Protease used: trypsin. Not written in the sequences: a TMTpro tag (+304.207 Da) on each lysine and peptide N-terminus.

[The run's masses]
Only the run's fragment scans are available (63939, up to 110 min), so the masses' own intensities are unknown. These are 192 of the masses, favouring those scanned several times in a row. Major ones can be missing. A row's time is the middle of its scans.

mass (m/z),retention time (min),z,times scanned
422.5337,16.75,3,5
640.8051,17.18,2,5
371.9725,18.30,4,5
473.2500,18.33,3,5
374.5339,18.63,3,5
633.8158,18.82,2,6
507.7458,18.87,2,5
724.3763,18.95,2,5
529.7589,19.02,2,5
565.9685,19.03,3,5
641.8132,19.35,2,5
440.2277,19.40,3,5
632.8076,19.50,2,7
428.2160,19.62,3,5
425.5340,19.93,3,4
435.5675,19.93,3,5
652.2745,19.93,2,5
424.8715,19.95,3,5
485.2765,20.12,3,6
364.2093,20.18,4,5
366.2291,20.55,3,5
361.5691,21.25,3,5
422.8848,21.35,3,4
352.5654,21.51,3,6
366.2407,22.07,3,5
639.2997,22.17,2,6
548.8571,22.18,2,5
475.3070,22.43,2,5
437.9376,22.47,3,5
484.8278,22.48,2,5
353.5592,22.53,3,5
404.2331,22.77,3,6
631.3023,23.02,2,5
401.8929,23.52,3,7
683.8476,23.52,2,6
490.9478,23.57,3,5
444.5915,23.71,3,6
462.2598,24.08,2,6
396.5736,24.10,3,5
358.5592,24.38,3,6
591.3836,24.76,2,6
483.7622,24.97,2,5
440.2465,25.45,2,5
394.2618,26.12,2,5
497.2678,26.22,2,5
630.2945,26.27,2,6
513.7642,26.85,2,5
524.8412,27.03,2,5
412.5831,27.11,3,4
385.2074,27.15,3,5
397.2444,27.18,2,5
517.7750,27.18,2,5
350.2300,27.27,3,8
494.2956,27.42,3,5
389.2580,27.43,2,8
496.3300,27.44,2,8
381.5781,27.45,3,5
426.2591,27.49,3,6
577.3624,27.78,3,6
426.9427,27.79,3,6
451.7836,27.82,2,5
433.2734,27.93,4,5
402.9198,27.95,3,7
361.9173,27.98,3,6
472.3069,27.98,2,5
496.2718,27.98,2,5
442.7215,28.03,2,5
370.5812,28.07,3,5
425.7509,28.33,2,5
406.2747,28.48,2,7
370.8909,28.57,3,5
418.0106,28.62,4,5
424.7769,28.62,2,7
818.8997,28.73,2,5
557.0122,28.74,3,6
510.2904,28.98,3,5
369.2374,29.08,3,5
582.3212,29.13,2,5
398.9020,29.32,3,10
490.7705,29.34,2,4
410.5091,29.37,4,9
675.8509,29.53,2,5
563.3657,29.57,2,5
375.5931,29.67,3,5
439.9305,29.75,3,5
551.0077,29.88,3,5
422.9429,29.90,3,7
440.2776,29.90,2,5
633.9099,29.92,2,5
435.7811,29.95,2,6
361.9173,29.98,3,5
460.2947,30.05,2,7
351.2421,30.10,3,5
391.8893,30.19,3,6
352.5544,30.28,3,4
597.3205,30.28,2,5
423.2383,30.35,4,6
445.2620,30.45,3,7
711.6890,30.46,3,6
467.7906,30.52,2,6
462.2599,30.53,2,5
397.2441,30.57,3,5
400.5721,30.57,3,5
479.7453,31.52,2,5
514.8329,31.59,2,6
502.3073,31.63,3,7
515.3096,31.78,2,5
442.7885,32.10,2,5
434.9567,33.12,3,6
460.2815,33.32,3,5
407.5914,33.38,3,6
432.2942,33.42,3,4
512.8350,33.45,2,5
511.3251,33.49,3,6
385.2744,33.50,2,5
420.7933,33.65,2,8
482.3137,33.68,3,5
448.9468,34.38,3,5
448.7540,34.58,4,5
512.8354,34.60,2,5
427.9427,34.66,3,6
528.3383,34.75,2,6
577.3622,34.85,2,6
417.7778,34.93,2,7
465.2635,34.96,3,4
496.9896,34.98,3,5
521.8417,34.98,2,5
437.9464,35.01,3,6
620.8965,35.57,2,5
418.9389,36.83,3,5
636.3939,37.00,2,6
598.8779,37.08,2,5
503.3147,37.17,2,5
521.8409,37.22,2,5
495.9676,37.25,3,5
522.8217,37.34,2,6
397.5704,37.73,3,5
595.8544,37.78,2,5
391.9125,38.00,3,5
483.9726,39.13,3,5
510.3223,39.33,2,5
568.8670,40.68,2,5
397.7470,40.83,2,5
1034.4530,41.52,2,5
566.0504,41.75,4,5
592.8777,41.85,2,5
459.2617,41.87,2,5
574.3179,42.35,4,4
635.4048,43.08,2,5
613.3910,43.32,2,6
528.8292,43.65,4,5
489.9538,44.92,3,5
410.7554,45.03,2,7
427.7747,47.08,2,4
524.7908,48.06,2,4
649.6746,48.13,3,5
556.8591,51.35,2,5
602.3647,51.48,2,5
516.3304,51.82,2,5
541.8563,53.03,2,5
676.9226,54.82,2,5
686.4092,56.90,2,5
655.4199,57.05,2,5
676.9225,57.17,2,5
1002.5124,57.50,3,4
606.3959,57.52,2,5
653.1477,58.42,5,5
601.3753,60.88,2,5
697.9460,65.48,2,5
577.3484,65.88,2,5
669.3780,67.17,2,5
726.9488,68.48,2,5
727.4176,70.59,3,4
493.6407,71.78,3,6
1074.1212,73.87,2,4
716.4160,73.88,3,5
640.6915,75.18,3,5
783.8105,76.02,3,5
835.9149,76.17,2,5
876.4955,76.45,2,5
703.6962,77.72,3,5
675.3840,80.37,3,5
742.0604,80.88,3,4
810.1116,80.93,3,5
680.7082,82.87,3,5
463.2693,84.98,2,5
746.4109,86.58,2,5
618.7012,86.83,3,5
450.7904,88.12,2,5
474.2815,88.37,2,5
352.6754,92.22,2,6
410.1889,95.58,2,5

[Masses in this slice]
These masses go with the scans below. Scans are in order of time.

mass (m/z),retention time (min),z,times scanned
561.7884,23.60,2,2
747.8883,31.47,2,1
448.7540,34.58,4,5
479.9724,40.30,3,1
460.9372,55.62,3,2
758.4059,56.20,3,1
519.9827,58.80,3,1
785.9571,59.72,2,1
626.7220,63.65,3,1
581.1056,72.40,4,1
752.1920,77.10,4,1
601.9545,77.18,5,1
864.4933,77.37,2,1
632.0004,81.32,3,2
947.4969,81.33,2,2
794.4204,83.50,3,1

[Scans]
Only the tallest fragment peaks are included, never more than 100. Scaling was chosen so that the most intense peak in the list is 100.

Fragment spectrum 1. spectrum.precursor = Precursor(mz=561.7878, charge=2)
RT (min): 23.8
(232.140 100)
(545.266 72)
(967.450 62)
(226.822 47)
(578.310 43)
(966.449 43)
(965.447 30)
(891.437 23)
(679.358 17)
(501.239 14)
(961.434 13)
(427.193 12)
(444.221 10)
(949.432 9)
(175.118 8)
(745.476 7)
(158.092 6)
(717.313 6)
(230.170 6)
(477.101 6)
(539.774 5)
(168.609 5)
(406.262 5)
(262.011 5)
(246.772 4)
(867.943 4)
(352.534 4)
Peptide candidates:
1. TGN[Deamidated]TPDGR 0.99
Fragment annotation:
m/z 158.092: y1-NH3
m/z 175.118: y1
m/z 232.140: y2
m/z 406.262: b1
m/z 427.193: y4-NH3
m/z 444.221: y4
m/z 545.266: y5
m/z 578.310: b3
m/z 679.358: b4
m/z 717.313: y7
m/z 891.437: b6

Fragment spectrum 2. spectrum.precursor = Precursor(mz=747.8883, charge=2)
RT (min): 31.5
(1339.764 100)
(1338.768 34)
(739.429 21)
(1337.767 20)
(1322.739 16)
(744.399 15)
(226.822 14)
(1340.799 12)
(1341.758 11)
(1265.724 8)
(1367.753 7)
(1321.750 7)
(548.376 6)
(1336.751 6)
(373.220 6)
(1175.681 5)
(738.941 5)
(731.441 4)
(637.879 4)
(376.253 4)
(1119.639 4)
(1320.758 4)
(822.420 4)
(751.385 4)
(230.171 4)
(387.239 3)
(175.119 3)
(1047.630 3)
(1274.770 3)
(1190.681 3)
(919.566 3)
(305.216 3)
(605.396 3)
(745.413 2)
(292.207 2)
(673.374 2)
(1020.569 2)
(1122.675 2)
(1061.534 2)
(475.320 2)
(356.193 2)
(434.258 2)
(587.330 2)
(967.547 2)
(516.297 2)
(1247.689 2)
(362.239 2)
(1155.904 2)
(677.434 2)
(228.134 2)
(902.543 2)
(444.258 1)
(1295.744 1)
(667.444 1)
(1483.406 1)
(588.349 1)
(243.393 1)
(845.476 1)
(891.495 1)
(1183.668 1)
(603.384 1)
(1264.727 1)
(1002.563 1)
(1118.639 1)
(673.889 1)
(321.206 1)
Peptide candidates:
1. ETTDAPVTNSR 0.90
Fragment annotation:
m/z 175.119: y1
m/z 305.216: tag ion
m/z 434.258: b1
m/z 673.374: y6
m/z 744.399: y7
m/z 751.385: b4
m/z 822.420: b5
m/z 1061.534: y10

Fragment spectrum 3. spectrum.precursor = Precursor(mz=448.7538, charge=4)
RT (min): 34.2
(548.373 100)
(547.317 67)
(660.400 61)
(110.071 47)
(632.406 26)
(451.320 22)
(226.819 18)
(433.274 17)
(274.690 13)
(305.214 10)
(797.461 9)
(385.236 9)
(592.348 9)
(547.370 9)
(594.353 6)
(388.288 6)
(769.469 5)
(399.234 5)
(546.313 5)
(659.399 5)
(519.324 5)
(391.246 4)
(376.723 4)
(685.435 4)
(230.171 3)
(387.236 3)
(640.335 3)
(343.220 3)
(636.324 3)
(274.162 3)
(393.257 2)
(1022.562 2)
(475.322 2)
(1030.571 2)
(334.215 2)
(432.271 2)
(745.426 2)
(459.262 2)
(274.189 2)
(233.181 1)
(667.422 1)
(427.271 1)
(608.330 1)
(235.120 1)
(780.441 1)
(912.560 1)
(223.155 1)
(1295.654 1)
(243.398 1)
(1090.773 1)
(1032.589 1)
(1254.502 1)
Peptide candidates: unknown

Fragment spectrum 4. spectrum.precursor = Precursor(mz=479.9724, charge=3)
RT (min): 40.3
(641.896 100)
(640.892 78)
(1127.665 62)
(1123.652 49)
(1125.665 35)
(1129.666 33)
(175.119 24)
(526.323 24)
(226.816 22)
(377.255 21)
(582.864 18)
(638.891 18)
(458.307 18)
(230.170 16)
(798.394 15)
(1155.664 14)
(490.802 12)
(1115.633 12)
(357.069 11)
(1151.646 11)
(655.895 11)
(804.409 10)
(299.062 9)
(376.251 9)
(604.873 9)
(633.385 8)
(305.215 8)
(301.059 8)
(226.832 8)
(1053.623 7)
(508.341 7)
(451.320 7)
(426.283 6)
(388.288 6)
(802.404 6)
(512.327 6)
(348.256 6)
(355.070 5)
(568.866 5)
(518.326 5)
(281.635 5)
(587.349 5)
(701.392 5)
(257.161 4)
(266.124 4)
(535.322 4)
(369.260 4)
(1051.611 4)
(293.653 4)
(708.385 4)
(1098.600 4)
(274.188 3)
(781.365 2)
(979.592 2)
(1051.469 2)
Peptide candidates:
1. KNEALVR 0.98
Fragment annotation:
m/z 175.119: y1
m/z 257.161: y2-NH3
m/z 274.188: y2
m/z 305.215: tag ion
m/z 369.260: b1++
m/z 426.283: b2++
m/z 458.307: y4
m/z 490.802: b3++
m/z 526.323: b4++
m/z 582.864: b5++
m/z 587.349: y5
m/z 701.392: y6

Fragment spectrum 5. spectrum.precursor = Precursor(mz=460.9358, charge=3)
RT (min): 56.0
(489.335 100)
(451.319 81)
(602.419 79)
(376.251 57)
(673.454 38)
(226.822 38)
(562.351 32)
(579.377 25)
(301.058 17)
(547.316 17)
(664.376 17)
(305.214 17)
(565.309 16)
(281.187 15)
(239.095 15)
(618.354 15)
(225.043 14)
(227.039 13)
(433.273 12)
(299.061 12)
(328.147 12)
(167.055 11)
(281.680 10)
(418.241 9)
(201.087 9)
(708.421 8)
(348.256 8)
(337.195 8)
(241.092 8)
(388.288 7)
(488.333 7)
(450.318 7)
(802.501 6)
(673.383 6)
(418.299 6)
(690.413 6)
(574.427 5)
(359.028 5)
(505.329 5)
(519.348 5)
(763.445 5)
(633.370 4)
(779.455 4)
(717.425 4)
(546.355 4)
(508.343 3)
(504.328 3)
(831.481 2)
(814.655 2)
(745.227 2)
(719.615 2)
Peptide candidates:
1. QNAVVFGVSR 0.90
Fragment annotation:
m/z 305.214: tag ion
m/z 418.241: y4
m/z 433.273: b1
m/z 547.316: b2
m/z 565.309: y5
m/z 618.354: b3
m/z 664.376: y6
m/z 717.425: b4
m/z 763.445: y7

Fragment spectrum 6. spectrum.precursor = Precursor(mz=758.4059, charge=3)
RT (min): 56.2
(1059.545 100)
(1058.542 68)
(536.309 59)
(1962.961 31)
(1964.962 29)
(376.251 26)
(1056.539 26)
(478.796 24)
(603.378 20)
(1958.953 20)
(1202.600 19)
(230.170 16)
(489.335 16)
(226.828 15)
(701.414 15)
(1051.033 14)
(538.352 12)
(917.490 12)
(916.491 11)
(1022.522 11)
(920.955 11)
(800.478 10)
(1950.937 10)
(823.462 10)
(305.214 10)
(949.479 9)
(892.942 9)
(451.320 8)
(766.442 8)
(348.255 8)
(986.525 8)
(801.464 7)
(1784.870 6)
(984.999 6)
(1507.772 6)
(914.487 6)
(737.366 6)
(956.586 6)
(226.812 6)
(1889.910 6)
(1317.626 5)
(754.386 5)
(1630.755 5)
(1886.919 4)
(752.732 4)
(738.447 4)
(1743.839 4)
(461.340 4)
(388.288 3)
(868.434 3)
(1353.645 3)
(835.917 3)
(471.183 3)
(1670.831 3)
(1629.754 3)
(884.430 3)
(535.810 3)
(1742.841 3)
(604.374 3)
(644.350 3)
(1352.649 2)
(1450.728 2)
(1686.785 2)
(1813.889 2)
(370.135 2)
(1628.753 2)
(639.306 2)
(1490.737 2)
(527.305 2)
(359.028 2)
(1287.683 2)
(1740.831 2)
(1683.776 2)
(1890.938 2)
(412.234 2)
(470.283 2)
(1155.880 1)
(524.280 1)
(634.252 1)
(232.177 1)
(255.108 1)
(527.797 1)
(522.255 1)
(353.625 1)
Peptide candidates:
1. AINYGYTDDRVYSK 0.99
Fragment annotation:
m/z 305.214: tag ion
m/z 348.255: a1
m/z 376.251: b1
m/z 451.320: y1
m/z 461.340: a2
m/z 470.283: y5-NH3++
m/z 478.796: y5++
m/z 489.335: b2
m/z 527.305: y6-H2O++
m/z 527.797: y6-NH3++
m/z 536.309: y6++
m/z 538.352: y2
m/z 603.378: b3
m/z 644.350: y8++
m/z 701.414: y3
m/z 737.366: b10++
m/z 738.447: a4
m/z 752.732: parent-NH3+++
m/z 754.386: y10++
m/z 766.442: b4
m/z 800.478: y4
m/z 823.462: b5
m/z 835.917: y11++
m/z 868.434: b12++
m/z 884.430: y12-NH3++
m/z 892.942: y12++
m/z 949.479: y13++
m/z 956.586: y5
m/z 986.525: b6
m/z 1202.600: b8
m/z 1287.683: y8
m/z 1317.626: b9
m/z 1490.737: y10-NH3
m/z 1507.772: y10
m/z 1670.831: y11
m/z 1784.870: y12

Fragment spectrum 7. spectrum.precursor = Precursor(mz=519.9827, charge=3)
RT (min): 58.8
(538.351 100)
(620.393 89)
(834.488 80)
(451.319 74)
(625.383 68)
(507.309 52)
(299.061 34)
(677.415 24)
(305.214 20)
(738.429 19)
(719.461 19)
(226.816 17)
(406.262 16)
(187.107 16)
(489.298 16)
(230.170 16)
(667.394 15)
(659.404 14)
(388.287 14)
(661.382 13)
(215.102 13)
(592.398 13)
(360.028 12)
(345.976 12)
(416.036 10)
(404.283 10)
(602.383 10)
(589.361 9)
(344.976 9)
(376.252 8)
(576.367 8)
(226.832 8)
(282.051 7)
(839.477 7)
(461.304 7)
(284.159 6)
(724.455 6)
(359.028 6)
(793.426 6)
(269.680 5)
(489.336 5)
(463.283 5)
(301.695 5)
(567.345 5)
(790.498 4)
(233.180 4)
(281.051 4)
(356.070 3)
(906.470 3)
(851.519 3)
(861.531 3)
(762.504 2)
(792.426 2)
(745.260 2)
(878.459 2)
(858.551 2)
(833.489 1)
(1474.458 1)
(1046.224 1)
Peptide candidates:
1. TTLVDVSSK 0.99
Fragment annotation:
m/z 187.107: internal-VS
m/z 215.102: internal-VD
m/z 269.680: y2++
m/z 305.214: tag ion
m/z 406.262: b1
m/z 451.319: y1
m/z 489.298: b2-H2O
m/z 507.309: b2
m/z 538.351: y2
m/z 592.398: a3
m/z 602.383: b3-H2O
m/z 620.393: b3
m/z 625.383: y3
m/z 719.461: b4
m/z 724.455: y4
m/z 834.488: b5
m/z 839.477: y5

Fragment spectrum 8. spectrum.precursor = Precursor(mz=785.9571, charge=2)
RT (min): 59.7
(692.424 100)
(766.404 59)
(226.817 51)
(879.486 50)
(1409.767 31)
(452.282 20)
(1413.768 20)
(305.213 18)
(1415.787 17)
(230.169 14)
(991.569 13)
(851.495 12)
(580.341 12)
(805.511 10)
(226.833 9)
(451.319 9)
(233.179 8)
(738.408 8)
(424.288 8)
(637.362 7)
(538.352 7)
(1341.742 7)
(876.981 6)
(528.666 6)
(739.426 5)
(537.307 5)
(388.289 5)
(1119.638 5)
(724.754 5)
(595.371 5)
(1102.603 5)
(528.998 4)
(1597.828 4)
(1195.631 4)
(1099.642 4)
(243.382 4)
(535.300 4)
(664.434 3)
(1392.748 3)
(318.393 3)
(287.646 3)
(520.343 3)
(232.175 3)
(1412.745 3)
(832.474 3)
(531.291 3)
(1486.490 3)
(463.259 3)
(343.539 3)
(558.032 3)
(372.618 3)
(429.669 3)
Peptide candidates:
1. FQGEIPGSK 0.99
Fragment annotation:
m/z 305.213: tag ion
m/z 424.288: a1
m/z 451.319: y1
m/z 452.282: b1
m/z 520.343: y2-H2O
m/z 538.352: y2
m/z 580.341: b2
m/z 595.371: y3
m/z 637.362: b3
m/z 692.424: y4
m/z 738.408: a4
m/z 766.404: b4
m/z 805.511: y5
m/z 851.495: a5
m/z 879.486: b5
m/z 991.569: y7
m/z 1119.638: y8

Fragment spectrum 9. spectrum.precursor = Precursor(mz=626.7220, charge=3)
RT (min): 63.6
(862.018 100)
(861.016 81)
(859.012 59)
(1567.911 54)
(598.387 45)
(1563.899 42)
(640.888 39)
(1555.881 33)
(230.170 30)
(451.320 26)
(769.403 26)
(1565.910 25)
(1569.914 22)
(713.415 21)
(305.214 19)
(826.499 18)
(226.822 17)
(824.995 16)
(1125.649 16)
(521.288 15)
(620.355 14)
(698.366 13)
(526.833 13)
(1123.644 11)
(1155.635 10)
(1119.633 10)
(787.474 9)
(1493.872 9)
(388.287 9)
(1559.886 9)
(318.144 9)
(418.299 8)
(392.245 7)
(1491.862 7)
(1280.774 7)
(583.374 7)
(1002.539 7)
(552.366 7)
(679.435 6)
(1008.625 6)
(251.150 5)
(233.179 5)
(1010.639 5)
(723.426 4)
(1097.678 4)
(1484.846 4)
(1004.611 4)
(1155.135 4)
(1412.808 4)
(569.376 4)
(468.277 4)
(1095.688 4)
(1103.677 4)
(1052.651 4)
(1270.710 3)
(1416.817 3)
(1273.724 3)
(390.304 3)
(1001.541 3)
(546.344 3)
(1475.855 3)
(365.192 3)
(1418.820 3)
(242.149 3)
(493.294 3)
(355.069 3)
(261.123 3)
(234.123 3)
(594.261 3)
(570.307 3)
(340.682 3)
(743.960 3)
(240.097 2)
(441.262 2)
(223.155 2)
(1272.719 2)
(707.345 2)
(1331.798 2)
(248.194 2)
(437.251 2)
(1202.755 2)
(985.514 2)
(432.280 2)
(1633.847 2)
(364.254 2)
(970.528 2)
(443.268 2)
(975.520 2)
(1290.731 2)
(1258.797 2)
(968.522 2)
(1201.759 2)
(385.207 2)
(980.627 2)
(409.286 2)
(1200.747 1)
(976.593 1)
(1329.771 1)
Peptide candidates:
1. SEVKIDFK 0.99
Fragment annotation:
m/z 305.214: tag ion
m/z 364.254: a1
m/z 392.245: b1
m/z 451.320: y1
m/z 493.294: a2
m/z 521.288: b2
m/z 526.833: b4++
m/z 583.374: b5++
m/z 598.387: y2
m/z 620.355: b3
m/z 640.888: b6++
m/z 679.435: y6++
m/z 713.415: y3
m/z 743.960: y7++
m/z 826.499: y4
m/z 1052.651: b4
m/z 1258.797: y5
m/z 1280.774: b6

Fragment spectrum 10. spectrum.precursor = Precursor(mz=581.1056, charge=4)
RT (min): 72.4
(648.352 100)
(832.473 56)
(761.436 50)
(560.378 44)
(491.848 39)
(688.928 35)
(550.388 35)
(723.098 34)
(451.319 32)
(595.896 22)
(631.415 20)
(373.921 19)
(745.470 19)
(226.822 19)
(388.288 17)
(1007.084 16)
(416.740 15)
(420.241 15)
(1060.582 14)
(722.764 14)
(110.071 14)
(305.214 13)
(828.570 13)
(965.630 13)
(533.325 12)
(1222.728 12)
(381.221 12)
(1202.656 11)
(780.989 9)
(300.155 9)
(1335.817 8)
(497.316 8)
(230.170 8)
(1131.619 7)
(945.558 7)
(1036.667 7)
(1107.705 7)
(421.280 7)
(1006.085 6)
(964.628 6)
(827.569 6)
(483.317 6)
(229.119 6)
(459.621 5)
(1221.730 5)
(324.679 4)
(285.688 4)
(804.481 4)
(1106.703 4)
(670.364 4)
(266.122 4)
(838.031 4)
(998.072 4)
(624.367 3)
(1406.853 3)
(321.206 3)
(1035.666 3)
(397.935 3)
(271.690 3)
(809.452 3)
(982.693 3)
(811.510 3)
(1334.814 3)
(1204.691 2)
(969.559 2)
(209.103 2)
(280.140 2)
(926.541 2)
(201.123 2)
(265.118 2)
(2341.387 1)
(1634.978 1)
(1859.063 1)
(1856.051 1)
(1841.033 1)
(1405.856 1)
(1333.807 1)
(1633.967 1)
Peptide candidates:
1. DIDLALDAAHKVK 0.99
Fragment annotation:
m/z 110.071: imm(H)
m/z 201.123: internal-ID-CO
m/z 209.103: internal-AH
m/z 229.119: internal-ID
m/z 280.140: internal-AAH
m/z 300.155: internal-DLA
m/z 305.214: tag ion
m/z 373.921: y4+++
m/z 420.241: b1
m/z 421.280: y6+++
m/z 451.319: y1
m/z 459.621: y7+++
m/z 491.848: y3++
m/z 497.316: y8+++
m/z 533.325: b2
m/z 550.388: y2
m/z 560.378: y4++
m/z 595.896: y5++
m/z 624.367: b12+++
m/z 631.415: y6++
m/z 648.352: b3
m/z 670.364: b10++
m/z 688.928: y7++
m/z 745.470: y8++
m/z 761.436: b4
m/z 780.989: y9++
m/z 804.481: a5
m/z 832.473: b5
m/z 945.558: b6
m/z 982.693: y3
m/z 1060.582: b7
m/z 1131.619: b8
m/z 1202.656: b9

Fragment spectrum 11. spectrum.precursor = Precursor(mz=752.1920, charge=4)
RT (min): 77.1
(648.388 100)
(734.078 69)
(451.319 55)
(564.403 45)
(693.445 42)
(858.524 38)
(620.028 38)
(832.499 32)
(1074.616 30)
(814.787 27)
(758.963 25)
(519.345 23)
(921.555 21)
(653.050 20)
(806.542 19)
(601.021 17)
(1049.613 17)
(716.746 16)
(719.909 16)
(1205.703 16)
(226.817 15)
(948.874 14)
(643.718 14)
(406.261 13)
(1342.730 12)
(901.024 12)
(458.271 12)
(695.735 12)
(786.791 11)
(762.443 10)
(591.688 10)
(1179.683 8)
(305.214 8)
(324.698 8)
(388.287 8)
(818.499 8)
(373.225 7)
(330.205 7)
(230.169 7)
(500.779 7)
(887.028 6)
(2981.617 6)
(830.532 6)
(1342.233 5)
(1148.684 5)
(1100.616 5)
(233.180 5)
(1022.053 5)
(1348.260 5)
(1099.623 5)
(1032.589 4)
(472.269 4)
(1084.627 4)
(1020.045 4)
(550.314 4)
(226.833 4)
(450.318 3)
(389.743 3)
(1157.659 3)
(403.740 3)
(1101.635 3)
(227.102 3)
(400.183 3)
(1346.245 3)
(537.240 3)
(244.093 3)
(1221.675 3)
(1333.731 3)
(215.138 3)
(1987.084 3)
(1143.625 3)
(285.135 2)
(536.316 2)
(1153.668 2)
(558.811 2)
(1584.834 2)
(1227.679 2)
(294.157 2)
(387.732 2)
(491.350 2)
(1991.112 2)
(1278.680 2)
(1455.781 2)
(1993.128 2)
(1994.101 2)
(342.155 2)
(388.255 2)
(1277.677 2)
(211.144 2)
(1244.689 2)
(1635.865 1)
Peptide candidates:
1. TIEPLPEKFHGVQDIEIK 0.99
Fragment annotation:
m/z 211.144: internal-PL
m/z 227.102: internal-EP
m/z 244.093: internal-QD
m/z 285.135: internal-FH
m/z 294.157: internal-HGV
m/z 305.214: tag ion
m/z 342.155: internal-FHG
m/z 400.183: internal-GVQD
m/z 406.261: b1
m/z 451.319: y1
m/z 491.350: a2
m/z 519.345: b2
m/z 564.403: y2
m/z 601.021: b10+++
m/z 620.028: b11+++
m/z 648.388: b3
m/z 653.050: b12+++
m/z 693.445: y3
m/z 695.735: b13+++
m/z 716.746: y13+++
m/z 734.078: b14+++
m/z 758.963: b8++
m/z 786.791: y15+++
m/z 814.787: b16+++
m/z 830.532: a5
m/z 832.499: b9++
m/z 858.524: b5
m/z 901.024: b10++
m/z 921.555: y5
m/z 1032.589: y6-NH3
m/z 1049.613: y6
m/z 1074.616: y13++
m/z 1084.627: b7
m/z 1100.616: b14++
m/z 1148.684: y7
m/z 1179.683: y15++
m/z 1205.703: y8
m/z 1221.675: b16++

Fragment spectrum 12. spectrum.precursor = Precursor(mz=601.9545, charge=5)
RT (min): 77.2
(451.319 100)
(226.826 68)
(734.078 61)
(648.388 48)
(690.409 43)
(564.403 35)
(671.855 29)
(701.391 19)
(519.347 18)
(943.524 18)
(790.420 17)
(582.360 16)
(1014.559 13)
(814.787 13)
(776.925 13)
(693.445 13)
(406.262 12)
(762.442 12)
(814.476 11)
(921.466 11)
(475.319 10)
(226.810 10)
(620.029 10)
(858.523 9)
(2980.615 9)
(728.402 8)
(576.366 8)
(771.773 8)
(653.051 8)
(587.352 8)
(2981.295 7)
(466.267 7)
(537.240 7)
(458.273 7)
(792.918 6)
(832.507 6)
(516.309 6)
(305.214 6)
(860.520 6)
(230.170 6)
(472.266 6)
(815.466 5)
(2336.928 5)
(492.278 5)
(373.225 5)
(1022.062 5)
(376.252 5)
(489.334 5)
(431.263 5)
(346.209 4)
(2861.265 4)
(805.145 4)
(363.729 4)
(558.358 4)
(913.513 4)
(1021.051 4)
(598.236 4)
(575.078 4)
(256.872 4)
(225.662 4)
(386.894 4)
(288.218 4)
Same neutral mass as scan 11, in a different charge state and at about the same time. Shared peaks include that scan's b5, b11+++, b12+++, b14+++, b16+++, y1, y2 and y3.
Peptide candidates:
1. TIEPLPEKFHGVQDIEIK 0.99
Fragment annotation:
m/z 305.214: tag ion
m/z 406.262: b1
m/z 451.319: y1
m/z 516.309: y6-H2O++
m/z 519.347: b2
m/z 564.403: y2
m/z 620.029: b11+++
m/z 648.388: b3
m/z 653.051: b12+++
m/z 693.445: y3
m/z 734.078: b14+++
m/z 771.773: b15+++
m/z 814.787: b16+++
m/z 858.523: b5
m/z 943.524: internal-PEKFH

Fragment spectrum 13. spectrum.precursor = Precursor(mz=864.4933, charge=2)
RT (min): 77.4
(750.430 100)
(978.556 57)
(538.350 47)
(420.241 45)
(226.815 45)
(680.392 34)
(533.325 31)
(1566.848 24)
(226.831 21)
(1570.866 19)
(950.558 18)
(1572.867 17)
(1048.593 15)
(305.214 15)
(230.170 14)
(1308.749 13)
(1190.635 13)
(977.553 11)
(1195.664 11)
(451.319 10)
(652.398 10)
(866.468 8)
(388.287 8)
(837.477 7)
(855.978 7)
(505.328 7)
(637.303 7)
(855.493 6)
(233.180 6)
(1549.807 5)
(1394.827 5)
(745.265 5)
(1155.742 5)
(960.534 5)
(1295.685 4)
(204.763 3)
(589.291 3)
Peptide candidates:
1. DLFANLPDSK 0.99
Fragment annotation:
m/z 305.214: tag ion
m/z 420.241: b1
m/z 451.319: y1
m/z 505.328: a2
m/z 533.325: b2
m/z 538.350: y2
m/z 652.398: a3
m/z 680.392: b3
m/z 750.430: y4
m/z 855.493: parent-H2O++
m/z 855.978: parent-NH3++
m/z 950.558: a6
m/z 977.553: y6
m/z 978.556: b6
m/z 1048.593: y7
m/z 1190.635: b8
m/z 1195.664: y8
m/z 1308.749: y9

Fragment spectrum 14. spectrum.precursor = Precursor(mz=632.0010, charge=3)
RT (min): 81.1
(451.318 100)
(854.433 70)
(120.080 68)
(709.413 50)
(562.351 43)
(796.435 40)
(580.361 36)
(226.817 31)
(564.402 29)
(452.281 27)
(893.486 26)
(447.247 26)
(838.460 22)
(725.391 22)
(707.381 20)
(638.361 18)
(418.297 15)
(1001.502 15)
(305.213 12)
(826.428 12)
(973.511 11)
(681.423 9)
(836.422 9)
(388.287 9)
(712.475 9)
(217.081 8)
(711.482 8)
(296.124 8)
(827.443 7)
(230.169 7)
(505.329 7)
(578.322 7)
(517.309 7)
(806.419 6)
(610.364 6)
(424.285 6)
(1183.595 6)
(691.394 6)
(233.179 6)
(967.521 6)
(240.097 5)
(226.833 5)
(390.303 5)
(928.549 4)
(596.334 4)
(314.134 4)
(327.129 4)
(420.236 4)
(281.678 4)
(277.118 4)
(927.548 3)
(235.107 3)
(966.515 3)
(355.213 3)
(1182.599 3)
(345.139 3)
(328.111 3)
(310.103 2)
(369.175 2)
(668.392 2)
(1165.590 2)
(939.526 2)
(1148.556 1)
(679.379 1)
Peptide candidates:
1. FWSEFPSEEK 0.99
Fragment annotation:
m/z 120.080: imm(F)
m/z 217.081: internal-SE
m/z 277.118: internal-EF
m/z 281.678: y2-H2O++
m/z 296.124: internal-PSE-H2O
m/z 305.213: tag ion
m/z 314.134: internal-PSE
m/z 424.285: a1
m/z 447.247: y5++
m/z 451.318: y1
m/z 452.281: b1
m/z 562.351: y2-H2O
m/z 580.361: y2
m/z 610.364: a2
m/z 638.361: b2
m/z 691.394: y3-H2O
m/z 707.381: b3-H2O
m/z 725.391: b3
m/z 796.435: y4
m/z 836.422: b4-H2O
m/z 854.433: b4
m/z 893.486: y5
m/z 973.511: a5
m/z 1001.502: b5

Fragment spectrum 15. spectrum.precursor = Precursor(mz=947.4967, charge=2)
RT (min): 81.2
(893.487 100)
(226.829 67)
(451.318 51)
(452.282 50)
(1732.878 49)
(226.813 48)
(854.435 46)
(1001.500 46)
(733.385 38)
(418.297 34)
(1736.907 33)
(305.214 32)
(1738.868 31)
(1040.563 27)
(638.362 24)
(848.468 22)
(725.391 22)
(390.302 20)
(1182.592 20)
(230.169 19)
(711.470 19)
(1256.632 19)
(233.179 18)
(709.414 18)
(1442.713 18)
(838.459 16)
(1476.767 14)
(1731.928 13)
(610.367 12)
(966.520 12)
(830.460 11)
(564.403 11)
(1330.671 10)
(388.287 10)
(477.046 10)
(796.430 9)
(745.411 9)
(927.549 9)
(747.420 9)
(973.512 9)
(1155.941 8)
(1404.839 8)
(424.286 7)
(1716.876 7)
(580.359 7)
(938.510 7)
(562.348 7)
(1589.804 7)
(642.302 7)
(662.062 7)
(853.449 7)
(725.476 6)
Same neutral mass as scan 14, at another charge and at about the same time. Recurring here: that scan's b2, b3, b4, b5, y1, y2, y4 and y5.
Peptide candidates:
1. FWSEFPSEEK 0.99
Fragment annotation:
m/z 305.214: tag ion
m/z 424.286: a1
m/z 451.318: y1
m/z 452.282: b1
m/z 562.348: y2-H2O
m/z 580.359: y2
m/z 610.367: a2
m/z 638.362: b2
m/z 709.414: y3
m/z 725.391: b3
m/z 796.430: y4
m/z 854.435: b4
m/z 893.487: y5
m/z 973.512: a5
m/z 1001.500: b5
m/z 1040.563: y6
m/z 1256.632: y8
m/z 1442.713: y9

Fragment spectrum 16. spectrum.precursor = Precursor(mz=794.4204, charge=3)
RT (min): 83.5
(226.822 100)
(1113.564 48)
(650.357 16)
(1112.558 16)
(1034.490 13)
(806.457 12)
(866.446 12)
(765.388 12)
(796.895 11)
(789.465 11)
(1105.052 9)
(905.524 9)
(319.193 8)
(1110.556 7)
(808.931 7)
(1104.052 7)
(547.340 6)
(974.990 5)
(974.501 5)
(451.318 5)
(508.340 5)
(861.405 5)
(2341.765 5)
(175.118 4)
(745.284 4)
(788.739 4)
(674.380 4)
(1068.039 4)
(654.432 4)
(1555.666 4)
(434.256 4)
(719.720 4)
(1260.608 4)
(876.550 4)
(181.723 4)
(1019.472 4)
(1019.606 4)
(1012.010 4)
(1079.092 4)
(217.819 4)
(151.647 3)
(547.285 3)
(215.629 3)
Peptide candidates:
1. ELIEMLASRPGDDYQLAR 0.99
Fragment annotation:
m/z 175.118: y1
m/z 434.256: b1
m/z 547.340: b2
m/z 650.357: y5
m/z 674.380: b9++
m/z 765.388: y6
m/z 788.739: parent-NH3+++
m/z 789.465: b4
m/z 796.895: y14++
m/z 808.931: b12++
m/z 861.405: y15++
m/z 866.446: b13++
m/z 974.501: y17++
m/z 1012.010: b15++
m/z 1034.490: y9
m/z 1104.052: b17++
m/z 1260.608: y11-NH3

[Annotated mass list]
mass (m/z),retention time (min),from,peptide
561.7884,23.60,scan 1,TGN[Deamidated]TPDGR
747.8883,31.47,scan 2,ETTDAPVTNSR
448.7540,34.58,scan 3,unlabelled
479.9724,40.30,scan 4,KNEALVR
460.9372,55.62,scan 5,QNAVVFGVSR
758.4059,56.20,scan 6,AINYGYTDDRVYSK
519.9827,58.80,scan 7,TTLVDVSSK
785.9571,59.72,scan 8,FQGEIPGSK
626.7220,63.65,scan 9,SEVKIDFK
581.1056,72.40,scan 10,DIDLALDAAHKVK
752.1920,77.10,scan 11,TIEPLPEKFHGVQDIEIK
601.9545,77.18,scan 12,TIEPLPEKFHGVQDIEIK
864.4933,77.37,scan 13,DLFANLPDSK
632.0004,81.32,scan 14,FWSEFPSEEK
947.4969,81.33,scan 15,FWSEFPSEEK
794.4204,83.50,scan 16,ELIEMLASRPGDDYQLAR